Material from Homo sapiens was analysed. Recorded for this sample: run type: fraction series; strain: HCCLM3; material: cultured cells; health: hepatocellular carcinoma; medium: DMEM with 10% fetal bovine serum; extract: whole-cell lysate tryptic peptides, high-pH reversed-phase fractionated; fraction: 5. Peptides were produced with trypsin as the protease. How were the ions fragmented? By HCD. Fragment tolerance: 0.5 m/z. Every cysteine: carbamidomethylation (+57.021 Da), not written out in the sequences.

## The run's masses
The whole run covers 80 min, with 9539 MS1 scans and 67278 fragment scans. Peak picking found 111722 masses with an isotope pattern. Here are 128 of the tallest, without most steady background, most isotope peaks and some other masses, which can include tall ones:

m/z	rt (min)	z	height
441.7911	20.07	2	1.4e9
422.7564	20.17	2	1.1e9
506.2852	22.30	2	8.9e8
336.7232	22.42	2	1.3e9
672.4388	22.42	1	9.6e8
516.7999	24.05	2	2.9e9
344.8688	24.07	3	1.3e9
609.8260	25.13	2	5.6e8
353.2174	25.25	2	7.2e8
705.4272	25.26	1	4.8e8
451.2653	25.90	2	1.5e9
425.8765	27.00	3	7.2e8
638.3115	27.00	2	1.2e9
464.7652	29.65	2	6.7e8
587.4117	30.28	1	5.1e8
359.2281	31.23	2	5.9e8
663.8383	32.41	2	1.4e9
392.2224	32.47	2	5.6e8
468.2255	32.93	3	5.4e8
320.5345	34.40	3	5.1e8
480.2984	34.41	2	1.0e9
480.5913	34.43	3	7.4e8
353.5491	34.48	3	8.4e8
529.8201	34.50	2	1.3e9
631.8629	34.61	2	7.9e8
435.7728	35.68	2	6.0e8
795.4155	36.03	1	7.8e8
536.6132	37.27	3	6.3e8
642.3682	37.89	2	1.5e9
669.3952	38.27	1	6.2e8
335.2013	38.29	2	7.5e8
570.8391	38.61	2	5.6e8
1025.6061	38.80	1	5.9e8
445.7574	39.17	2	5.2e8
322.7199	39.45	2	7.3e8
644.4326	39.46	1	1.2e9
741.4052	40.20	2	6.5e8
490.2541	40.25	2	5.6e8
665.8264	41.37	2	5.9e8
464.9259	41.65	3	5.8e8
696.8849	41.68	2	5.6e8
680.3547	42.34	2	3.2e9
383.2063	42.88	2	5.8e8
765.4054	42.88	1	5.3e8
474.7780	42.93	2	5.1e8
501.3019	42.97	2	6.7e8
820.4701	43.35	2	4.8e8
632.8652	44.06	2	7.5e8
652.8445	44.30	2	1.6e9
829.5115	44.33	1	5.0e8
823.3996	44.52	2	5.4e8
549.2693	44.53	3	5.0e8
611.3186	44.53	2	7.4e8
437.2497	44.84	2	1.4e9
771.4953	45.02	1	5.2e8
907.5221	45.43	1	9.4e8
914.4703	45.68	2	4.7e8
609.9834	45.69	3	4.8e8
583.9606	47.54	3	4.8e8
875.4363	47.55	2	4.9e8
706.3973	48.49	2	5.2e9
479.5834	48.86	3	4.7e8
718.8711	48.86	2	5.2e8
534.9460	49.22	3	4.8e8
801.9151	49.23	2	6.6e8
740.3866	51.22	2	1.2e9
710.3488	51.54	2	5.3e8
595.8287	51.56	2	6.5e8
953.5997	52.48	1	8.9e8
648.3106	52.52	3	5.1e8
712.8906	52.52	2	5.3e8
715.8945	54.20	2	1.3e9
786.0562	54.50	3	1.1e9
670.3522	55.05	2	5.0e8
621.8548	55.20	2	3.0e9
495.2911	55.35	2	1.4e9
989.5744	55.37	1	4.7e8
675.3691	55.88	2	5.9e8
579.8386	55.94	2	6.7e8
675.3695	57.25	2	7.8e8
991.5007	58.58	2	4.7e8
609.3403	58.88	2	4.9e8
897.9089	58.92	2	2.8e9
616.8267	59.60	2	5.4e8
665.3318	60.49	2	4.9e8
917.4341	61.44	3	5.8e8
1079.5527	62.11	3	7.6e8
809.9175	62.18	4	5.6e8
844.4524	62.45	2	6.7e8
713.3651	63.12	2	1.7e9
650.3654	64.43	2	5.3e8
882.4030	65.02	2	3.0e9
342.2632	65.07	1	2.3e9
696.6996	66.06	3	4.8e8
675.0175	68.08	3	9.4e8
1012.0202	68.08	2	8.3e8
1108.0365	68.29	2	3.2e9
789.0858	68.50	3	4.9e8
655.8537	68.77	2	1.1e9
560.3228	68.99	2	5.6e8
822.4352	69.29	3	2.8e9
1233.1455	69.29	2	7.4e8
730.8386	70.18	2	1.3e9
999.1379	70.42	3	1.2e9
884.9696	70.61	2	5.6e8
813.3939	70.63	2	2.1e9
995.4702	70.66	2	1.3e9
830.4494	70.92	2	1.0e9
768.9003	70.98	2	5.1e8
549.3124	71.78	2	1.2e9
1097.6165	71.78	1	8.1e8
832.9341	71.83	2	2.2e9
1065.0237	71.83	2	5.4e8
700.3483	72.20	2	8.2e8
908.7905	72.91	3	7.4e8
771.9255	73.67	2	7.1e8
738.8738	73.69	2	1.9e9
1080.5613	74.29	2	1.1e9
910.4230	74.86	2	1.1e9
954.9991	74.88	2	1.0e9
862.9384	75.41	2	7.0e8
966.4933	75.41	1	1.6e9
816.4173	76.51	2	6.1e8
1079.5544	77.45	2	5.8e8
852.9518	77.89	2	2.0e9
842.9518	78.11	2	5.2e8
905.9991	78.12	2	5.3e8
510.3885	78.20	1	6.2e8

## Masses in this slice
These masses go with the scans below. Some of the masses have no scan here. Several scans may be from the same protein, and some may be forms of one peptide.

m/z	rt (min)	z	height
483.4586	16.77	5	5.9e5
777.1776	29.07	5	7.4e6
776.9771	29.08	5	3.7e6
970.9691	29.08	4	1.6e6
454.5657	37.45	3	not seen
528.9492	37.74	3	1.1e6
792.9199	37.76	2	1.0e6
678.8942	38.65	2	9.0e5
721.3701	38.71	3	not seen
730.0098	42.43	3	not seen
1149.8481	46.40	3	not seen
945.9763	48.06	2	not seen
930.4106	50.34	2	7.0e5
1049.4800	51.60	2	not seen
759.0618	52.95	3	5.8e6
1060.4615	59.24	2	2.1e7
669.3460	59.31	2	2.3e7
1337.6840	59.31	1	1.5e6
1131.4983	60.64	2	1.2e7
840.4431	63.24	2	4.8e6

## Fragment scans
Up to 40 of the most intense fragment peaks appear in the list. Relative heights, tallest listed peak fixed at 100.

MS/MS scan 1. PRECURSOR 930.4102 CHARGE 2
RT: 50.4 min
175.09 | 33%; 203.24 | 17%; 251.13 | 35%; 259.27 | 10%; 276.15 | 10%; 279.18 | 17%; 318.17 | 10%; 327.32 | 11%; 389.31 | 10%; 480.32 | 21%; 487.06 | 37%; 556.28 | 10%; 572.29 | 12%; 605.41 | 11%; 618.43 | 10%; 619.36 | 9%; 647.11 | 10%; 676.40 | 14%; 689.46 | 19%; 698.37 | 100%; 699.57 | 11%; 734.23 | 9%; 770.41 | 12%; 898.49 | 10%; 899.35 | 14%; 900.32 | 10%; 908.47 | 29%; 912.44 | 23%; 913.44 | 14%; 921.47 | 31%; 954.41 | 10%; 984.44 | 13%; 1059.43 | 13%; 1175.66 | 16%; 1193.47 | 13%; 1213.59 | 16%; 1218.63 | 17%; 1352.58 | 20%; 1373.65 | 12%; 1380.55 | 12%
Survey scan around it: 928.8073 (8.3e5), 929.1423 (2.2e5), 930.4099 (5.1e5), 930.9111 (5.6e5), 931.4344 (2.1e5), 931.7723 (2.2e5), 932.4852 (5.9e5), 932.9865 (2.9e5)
Peaks accounted for: y1 at 175.09 | a2 at 251.13 | y2 at 276.15 | b2 at 279.18 | y4 at 480.32 | b4 at 487.06 | b5 at 647.11 | precursor-H2O(2+) at 921.47 | y11 at 1213.59 | a12 at 1352.58 | y12 at 1373.65 | b12 at 1380.55
Proposed sequence: FMADCPHTIGVEFGTR + a sodium ion in place of a proton (+21.982 Da) (site open) (confidence 40%) or another sequence or form (confidence 60%)

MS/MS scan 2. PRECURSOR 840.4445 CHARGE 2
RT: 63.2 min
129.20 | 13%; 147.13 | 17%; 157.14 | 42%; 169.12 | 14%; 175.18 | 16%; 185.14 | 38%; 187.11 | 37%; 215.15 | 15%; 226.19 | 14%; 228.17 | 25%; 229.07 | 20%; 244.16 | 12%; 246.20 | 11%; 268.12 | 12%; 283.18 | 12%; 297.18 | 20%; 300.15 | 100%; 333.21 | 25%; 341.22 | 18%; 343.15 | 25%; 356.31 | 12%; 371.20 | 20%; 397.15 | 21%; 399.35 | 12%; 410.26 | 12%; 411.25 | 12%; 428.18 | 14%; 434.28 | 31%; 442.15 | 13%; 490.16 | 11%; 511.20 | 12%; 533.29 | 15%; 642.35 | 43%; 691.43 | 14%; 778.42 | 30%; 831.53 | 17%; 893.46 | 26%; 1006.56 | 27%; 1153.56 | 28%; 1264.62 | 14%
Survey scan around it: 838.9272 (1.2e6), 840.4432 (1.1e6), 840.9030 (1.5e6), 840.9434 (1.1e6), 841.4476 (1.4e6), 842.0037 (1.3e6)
Peaks accounted for: y1-H2O at 129.20 | y1 at 147.13 | a2 at 157.14 | b2 at 185.14 | y2-H2O at 228.17 | y2 at 246.20 | b3 at 300.15 | y3 at 333.21 | a4 at 371.20 | b4 at 399.35 | y4 at 434.28 | y5 at 533.29 | y7 at 691.43 | y8 at 778.42 | precursor-H2O(2+) at 831.53 | y9 at 893.46 | y10 at 1006.56 | y11 at 1153.56 | y12-NH3 at 1264.62
Proposed sequence: ALDVQFLDSGTVTSVK (confidence 99%)

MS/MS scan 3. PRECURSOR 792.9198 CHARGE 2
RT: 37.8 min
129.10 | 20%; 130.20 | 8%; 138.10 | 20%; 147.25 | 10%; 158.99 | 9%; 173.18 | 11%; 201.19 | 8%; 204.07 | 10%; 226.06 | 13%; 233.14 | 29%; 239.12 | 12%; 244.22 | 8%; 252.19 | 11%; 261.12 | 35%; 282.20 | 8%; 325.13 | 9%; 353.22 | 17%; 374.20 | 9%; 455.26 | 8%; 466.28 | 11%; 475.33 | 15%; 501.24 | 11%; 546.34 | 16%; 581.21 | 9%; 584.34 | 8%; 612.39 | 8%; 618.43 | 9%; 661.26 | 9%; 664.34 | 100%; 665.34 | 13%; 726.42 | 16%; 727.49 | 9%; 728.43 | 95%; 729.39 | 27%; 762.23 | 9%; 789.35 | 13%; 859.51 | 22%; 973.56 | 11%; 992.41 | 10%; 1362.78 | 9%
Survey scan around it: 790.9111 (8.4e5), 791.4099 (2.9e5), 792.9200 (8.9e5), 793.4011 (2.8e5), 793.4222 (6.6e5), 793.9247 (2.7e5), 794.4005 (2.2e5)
Peaks accounted for: y1-H2O at 129.10 | y1 at 147.25 | a2 at 233.14 | y2 or b2 at 261.12 | y3 or b3 at 374.20 | y4 or b4 at 475.33 | y5 at 546.34 | a5 at 584.34 | b5 at 612.39 | y6 at 661.26 | b6 at 726.42 | b6+i at 727.49 | y8 at 859.51 | y9 at 973.56
Proposed sequence: FLITHNPTN(deam)ATLNK (confidence 95%)

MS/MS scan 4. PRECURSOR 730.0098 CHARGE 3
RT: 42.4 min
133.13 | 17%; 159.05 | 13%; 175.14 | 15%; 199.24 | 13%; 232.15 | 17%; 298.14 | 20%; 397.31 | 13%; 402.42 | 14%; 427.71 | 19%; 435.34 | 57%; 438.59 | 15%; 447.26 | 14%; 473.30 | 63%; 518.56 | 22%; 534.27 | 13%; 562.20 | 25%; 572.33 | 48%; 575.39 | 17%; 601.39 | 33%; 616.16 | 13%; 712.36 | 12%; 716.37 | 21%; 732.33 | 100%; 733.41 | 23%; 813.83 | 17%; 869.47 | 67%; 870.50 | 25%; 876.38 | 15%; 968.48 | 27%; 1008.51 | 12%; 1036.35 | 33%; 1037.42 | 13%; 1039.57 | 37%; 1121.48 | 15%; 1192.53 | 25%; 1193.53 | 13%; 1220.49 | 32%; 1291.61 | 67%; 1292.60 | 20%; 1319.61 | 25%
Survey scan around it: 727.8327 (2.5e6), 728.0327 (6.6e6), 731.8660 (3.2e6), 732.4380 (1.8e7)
Peaks accounted for: y1 at 175.14 | y2 at 232.15 | y4 at 402.42 | y8(2+) at 435.34 | b7(2+) or y12(3+) at 438.59 | y5 at 473.30 | b8(2+) at 518.56 | a4 at 534.27 | b4 at 562.20 | y6 at 572.33 | b9(2+) at 575.39 | b6 at 716.37 | y7 at 732.33 | y7+i at 733.41 | y15(2+) at 813.83 | y8 at 869.47 | y8+i at 870.50 | b7 at 876.38 | y9 at 968.48 | b8 at 1036.35 | b8+i at 1037.42 | y10 at 1039.57 | b10 at 1220.49 | b11 at 1319.61
Proposed sequence: FREEPGCCIAVHCVAGLGR (confidence 99%)

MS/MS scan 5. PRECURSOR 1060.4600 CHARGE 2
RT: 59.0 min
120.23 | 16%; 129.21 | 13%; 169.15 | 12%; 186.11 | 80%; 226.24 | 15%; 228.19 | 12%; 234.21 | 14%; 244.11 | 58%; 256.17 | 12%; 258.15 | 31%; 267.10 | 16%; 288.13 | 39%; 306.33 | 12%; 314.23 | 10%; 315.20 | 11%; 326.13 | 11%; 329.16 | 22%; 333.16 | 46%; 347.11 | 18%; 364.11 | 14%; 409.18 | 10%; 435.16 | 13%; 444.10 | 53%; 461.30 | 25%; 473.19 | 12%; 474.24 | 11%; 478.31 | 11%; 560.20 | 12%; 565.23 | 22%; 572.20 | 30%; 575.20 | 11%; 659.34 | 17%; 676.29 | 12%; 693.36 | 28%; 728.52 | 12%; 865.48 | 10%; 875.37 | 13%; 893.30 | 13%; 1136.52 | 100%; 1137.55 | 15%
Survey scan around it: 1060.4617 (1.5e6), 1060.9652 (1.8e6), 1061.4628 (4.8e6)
Peaks accounted for: immonium F at 120.23 | b2-NH3 at 169.15 | b2 at 186.11 | y2-H2O at 226.24 | y2 at 244.11 | b3-H2O at 315.20 | b3 at 333.16 | y4-NH3 at 461.30 | y4 at 478.31 | y5 at 565.23 | y6-NH3 at 676.29 | y6 at 693.36 | y10 at 1136.52 | y10+i at 1137.55
Proposed sequence: ANFFSASCVPCADQSSFPK (confidence 90%)

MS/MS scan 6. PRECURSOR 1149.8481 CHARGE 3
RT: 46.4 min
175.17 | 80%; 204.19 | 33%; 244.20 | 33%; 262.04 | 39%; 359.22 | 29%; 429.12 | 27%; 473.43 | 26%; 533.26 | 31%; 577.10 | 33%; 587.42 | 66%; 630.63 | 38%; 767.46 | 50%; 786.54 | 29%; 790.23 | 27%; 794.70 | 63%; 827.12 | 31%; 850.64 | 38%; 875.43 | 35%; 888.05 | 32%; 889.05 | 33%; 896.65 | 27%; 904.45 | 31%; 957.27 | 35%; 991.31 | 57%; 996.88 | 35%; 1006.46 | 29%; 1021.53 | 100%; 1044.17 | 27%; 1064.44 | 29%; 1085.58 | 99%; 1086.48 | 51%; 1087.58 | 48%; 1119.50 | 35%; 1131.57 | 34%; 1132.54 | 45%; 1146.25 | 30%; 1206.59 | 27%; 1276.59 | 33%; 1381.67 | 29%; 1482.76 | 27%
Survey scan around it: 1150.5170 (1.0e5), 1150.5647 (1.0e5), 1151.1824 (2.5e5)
Peaks accounted for: y1 at 175.17 | y2 at 262.04 | b4-H2O at 359.22 | b6 at 577.10 | y7 at 767.46 | y8 at 904.45 | y9 at 991.31 | y10 at 1119.50 | y11 at 1206.59
Proposed sequence: GSMTSLESSHSGFSQLSAATTSSSQSHSSSMISR (confidence 90%)

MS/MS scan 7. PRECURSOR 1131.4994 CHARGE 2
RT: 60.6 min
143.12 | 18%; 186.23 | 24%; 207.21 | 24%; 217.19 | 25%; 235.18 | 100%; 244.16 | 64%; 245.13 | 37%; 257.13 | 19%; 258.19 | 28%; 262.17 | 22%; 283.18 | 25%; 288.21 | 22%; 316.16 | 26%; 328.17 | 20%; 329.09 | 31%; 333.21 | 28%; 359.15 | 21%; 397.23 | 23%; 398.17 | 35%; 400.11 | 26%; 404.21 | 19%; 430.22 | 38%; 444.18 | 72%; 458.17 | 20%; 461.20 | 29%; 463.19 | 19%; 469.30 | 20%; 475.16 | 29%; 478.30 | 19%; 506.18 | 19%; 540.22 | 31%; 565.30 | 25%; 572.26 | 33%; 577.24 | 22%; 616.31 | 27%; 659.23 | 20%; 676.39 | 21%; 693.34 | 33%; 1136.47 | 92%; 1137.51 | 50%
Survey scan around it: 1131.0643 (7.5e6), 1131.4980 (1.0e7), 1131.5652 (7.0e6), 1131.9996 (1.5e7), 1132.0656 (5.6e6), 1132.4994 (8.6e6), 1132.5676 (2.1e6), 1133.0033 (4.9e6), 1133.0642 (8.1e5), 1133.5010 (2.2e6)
Compared with scan 5, the neutral mass is about 142.08 Da heavier. Recurring here: scan 5's y2, y4, y5, y6 and y10. Shifted by that mass: that scan's b2 to 328.17 (b4 here), b3 to 475.16 (b5 here).
Peaks accounted for: b2 at 143.12 | a3 at 186.23 | y2 at 244.16 | b4 at 328.17 | b5-NH3 at 458.17 | y4-NH3 at 461.20 | b5 at 475.16 | y4 at 478.30 | y5 at 565.30 | y6-NH3 at 676.39 | y6 at 693.34 | y10 at 1136.47 | y10+i at 1137.51
Proposed sequence: AAANFFSASCVPCADQSSFPK (confidence 90%)

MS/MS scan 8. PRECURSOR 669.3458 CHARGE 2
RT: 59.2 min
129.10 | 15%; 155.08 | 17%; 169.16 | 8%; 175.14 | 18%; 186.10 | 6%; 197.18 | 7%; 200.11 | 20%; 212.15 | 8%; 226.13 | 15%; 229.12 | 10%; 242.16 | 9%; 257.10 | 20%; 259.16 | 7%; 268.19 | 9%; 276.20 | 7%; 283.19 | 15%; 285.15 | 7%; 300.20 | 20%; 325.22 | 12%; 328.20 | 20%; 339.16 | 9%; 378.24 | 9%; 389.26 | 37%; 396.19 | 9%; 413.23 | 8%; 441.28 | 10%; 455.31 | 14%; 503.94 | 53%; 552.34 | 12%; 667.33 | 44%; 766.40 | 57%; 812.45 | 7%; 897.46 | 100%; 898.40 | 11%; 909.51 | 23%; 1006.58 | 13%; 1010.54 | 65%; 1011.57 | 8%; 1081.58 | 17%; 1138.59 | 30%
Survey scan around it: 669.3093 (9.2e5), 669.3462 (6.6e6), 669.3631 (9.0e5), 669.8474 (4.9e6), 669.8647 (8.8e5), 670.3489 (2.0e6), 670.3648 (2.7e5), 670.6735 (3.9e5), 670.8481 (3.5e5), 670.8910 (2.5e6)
Peaks accounted for: b2 at 129.10 | y1 at 175.14 | b3 at 200.11 | a4 at 229.12 | b4 at 257.10 | y2-NH3 at 259.16 | y2 at 276.20 | a5 at 300.20 | b5 at 328.20 | y3 at 389.26 | a6 at 413.23 | b6 at 441.28 | y5 at 667.33 | y6 at 766.40 | y7 at 897.46 | y7+i at 898.40 | y8 at 1010.54 | y8+i at 1011.57 | y9 at 1081.58 | y10 at 1138.59
Proposed sequence: GAAGALMVYDITR (confidence 99%)

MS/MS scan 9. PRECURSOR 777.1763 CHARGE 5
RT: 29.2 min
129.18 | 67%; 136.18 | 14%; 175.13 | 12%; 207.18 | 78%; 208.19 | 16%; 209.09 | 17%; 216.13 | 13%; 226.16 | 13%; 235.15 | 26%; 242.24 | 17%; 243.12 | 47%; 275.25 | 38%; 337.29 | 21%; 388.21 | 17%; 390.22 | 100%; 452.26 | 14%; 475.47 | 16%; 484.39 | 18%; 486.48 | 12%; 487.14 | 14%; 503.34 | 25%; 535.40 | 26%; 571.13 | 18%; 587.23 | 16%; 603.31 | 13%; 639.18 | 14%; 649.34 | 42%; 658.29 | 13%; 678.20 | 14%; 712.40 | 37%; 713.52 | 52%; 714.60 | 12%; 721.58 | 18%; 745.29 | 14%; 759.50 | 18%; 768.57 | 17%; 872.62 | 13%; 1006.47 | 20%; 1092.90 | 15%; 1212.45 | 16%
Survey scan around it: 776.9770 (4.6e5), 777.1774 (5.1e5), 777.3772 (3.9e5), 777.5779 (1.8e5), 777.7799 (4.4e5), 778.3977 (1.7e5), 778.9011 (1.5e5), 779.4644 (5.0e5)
Peaks accounted for: y1-H2O at 129.18 | immonium Y at 136.18 | a2 at 207.18 | y2-H2O at 216.13 | b2 at 235.15 | y4(2+) at 243.12 | y4 at 484.39 | y5 at 571.13 | y6 at 658.29 | y9 at 1006.47 | y31(3+) at 1092.90
Proposed sequence: SFENKPPAHIAASHLSEPAKPAHSQNQSNFSSYSSK at M+1 (confidence 55%) or another sequence or form (confidence 45%)

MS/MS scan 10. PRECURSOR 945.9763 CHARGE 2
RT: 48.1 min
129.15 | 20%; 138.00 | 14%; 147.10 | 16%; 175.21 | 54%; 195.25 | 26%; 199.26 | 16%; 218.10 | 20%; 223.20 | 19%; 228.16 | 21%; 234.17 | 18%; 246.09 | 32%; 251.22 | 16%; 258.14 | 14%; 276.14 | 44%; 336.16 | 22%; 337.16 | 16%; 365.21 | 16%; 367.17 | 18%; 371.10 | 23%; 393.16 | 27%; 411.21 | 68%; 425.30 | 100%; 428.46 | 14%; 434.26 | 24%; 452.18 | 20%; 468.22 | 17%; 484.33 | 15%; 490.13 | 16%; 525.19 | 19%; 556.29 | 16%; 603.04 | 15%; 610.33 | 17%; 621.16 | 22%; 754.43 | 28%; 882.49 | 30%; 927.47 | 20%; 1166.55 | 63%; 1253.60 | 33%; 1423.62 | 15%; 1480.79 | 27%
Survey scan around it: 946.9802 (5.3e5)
Peaks accounted for: y1 at 175.21 | a2 at 246.09 | b3-H2O at 393.16 | b3 at 411.21 | y3 at 425.30 | b4 at 468.22 | b5 at 525.19 | a6 at 610.33 | y6 at 754.43 | y10 at 1166.55 | y11 at 1253.60 | y13 at 1423.62 | y14 at 1480.79
Proposed sequence: CLHGGLSPSIDTLDHIR (confidence 99%)

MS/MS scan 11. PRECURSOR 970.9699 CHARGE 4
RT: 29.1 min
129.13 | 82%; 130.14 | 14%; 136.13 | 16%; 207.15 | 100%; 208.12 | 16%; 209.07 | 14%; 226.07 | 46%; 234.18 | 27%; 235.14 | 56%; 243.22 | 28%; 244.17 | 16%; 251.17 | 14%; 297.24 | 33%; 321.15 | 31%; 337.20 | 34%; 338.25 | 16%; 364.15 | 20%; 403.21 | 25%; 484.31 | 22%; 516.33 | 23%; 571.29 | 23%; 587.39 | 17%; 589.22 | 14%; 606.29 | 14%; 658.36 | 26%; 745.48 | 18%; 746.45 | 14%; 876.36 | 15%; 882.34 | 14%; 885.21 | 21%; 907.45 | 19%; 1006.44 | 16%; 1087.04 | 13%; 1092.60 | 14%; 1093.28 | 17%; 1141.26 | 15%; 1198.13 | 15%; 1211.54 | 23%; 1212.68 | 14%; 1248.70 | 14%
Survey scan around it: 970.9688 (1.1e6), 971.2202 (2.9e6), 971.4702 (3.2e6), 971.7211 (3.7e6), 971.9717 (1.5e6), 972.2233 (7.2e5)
Peaks accounted for: y1-H2O at 129.13 | immonium Y at 136.13 | a2 at 207.15 | y2 at 234.18 | b2 at 235.14 | y3 at 321.15 | b3 at 364.15 | y7(2+) at 403.21 | y4 at 484.31 | y5 at 571.29 | b5-NH3 at 589.22 | b5 at 606.29 | y6 at 658.36 | y16(2+) at 885.21 | y9 at 1006.44 | y31(3+) at 1092.60 | b22(2+) or y21(2+) at 1141.26 | y11 at 1248.70
Proposed sequence: SFENKPPAHIAASHLSEPAKPAHSQNQSNFSSYSSK (confidence 90%)

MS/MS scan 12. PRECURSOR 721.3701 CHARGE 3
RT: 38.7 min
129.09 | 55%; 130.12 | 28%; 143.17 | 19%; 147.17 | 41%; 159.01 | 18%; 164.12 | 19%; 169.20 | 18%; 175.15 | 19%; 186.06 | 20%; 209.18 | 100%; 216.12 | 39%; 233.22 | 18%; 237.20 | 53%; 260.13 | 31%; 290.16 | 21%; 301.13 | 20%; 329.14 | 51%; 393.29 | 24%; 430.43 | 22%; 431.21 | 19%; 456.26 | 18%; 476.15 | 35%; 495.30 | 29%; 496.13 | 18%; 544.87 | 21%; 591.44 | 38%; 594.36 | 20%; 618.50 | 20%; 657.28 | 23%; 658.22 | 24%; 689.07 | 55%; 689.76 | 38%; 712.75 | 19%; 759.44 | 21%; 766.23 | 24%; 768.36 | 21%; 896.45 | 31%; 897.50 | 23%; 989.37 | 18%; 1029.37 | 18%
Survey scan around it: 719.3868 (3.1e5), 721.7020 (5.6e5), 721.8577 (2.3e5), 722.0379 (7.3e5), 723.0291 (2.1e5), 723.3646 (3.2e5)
Peaks accounted for: y1-H2O at 129.09 | y1 at 147.17 | a2 at 209.18 | b2 at 237.20 | y2 at 260.13 | b3-H2O at 290.16 | b9(2+) at 495.30 | b14(3+) at 544.87 | b6-NH3 at 657.28 | b13(2+) at 766.23 | b9 at 989.37
Proposed sequence: HVATQHADEIYHQTASILK (confidence 90%)

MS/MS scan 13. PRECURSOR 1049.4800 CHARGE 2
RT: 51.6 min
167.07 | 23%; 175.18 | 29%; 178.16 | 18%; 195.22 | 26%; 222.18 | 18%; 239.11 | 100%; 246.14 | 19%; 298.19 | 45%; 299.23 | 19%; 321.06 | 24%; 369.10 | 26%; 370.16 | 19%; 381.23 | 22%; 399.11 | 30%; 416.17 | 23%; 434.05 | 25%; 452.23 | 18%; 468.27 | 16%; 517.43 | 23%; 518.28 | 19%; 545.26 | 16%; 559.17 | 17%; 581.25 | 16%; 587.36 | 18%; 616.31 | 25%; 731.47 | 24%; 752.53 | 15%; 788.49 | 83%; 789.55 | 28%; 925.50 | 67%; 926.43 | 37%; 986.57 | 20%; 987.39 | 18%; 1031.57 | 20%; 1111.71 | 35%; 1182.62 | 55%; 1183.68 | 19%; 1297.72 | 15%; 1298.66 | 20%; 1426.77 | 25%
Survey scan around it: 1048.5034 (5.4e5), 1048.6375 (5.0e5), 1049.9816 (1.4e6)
Peaks accounted for: y1 at 175.18 | b2 at 239.11 | b3-H2O at 381.23 | b3 at 399.11 | b4 at 559.17 | y5 at 587.36 | y7 at 731.47 | y8 at 788.49 | y8+i at 789.55 | y9 at 925.50 | y9+i at 926.43 | b8 at 987.39 | y10 at 1111.71 | y11 at 1182.62 | y11+i at 1183.68 | y12 at 1297.72 | y13 at 1426.77
Proposed sequence: THCCLEDAWHGGSSLLVR (confidence 99%)

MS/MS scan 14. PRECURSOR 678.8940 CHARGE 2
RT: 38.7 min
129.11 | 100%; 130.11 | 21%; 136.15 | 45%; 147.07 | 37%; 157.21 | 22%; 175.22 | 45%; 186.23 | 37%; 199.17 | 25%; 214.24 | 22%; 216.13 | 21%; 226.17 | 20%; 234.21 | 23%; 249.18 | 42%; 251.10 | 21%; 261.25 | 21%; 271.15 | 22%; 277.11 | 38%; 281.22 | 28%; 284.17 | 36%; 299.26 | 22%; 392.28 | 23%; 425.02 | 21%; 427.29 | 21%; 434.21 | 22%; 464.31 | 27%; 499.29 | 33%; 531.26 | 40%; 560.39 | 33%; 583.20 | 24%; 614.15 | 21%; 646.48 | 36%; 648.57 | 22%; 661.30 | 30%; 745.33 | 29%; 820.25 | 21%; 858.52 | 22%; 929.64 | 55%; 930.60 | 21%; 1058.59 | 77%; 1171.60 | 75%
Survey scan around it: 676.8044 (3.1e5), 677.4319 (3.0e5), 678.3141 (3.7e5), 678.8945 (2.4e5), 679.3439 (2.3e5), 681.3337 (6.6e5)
Peaks accounted for: no ion series assigned
Proposed sequence: no peptide assigned

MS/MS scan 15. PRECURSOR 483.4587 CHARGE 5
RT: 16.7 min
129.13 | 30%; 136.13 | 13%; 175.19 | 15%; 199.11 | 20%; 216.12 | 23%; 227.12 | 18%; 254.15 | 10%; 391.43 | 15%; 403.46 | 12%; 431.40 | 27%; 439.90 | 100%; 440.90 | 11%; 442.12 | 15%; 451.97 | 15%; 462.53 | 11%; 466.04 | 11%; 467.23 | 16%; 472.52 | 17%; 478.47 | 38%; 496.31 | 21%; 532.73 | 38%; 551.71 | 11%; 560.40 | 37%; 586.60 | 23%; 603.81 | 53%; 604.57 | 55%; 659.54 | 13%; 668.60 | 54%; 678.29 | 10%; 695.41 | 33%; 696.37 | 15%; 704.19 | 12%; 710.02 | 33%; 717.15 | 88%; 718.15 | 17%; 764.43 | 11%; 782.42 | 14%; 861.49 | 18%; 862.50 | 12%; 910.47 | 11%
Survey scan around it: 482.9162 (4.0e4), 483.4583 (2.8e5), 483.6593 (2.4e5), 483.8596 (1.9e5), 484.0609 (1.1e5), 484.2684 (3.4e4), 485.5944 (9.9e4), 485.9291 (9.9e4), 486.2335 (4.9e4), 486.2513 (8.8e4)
Peaks accounted for: immonium Y at 136.13 | y1 at 175.19 | y7(2+) at 439.90 | b12(2+) at 603.81 | b14-H2O(2+) at 695.41 | y7-NH3 at 861.49 | y7-NH3+i at 862.50
Proposed sequence: FYGLSIPAGGLEMAQLRFLSSR (confidence 60%) or another sequence or form (confidence 40%)

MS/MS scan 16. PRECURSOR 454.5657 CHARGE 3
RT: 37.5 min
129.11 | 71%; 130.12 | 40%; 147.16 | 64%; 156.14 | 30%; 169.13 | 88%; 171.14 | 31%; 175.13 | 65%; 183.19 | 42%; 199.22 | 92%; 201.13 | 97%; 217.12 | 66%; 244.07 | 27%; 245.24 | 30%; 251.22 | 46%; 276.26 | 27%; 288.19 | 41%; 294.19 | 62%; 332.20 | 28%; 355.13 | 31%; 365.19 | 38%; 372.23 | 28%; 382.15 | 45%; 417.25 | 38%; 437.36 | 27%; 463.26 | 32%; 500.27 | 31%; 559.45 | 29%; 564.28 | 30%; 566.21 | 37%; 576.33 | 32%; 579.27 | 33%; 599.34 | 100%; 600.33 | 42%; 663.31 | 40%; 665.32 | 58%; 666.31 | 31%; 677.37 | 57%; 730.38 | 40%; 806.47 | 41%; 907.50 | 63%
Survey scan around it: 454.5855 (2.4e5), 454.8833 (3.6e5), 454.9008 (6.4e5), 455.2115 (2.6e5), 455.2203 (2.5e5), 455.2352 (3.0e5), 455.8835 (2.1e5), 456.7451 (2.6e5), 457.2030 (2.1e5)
Peaks accounted for: y1-H2O at 129.11 | y1 at 147.16 | a2 at 217.12 | b2 at 245.24 | y2-H2O at 276.26 | y2 at 294.19 | y3 at 365.19 | b3 at 382.15 | y10(2+) at 559.45 | y6 at 665.32 | y6+i at 666.31
Proposed sequence: MLHTTLGNEAFK (confidence 99%)

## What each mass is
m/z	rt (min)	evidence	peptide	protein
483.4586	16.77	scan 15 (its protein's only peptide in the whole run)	FYGLSIPAGGLEMAQLRFLSSR (uncertain)	PRSS16, if the peptide is right (rests on one peptide)
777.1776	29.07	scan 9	SFENKPPAHIAASHLSEPAKPAHSQNQSNFSSYSSK at M+1 (uncertain)	TJP1, if the peptide is right
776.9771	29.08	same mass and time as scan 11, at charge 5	SFENKPPAHIAASHLSEPAKPAHSQNQSNFSSYSSK	TJP1
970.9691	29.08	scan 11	SFENKPPAHIAASHLSEPAKPAHSQNQSNFSSYSSK	TJP1
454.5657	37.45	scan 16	MLHTTLGNEAFK	TDRD7
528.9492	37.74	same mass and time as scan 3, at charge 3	FLITHNPTN(deam)ATLNK	PTP4A1 (or a close relative)
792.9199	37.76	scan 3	FLITHNPTN(deam)ATLNK	PTP4A1 (or a close relative)
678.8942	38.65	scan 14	unassigned	-
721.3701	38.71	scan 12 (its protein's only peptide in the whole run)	HVATQHADEIYHQTASILK	TSTD2 (rests on one peptide)
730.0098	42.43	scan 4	FREEPGCCIAVHCVAGLGR	PTP4A1
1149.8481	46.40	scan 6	GSMTSLESSHSGFSQLSAATTSSSQSHSSSMISR	SEC14L1
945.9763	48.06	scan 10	CLHGGLSPSIDTLDHIR	PPP2CA (or a close relative)
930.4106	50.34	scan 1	FMADCPHTIGVEFGTR with a sodium ion in place of a proton (+21.982 Da); the site is not settled (only a guess)	RAB14, if the peptide is right
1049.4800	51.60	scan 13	THCCLEDAWHGGSSLLVR	ENGASE
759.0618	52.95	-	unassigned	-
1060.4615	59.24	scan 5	ANFFSASCVPCADQSSFPK	TF of Bos taurus, a contaminant
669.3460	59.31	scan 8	GAAGALMVYDITR	RAB14
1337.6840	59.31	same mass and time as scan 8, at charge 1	GAAGALMVYDITR	RAB14
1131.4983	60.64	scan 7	AAANFFSASCVPCADQSSFPK	TF of Bos taurus, a contaminant
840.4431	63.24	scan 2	ALDVQFLDSGTVTSVK	TDRD7

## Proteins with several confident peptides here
- Scans 2 and 16: 2 peptides of Tudor domain-containing protein 7 (TDRD7, Q8NHU6). These scans cover residues 162-173 and 731-746 of its 1098 residues.
- Scans 3 and 4: 2 peptides of Protein tyrosine phosphatase type IVA 1 (PTP4A1, Q93096). These scans cover residues 19-32 and 92-110 of its 173 residues. 1 of the peptides could also come from a close relative.
- Scans 5 and 7: 2 peptides of Serotransferrin (TF, Q29443, Bos taurus), a common contaminant. These scans cover residues 167-187 of its 704 residues.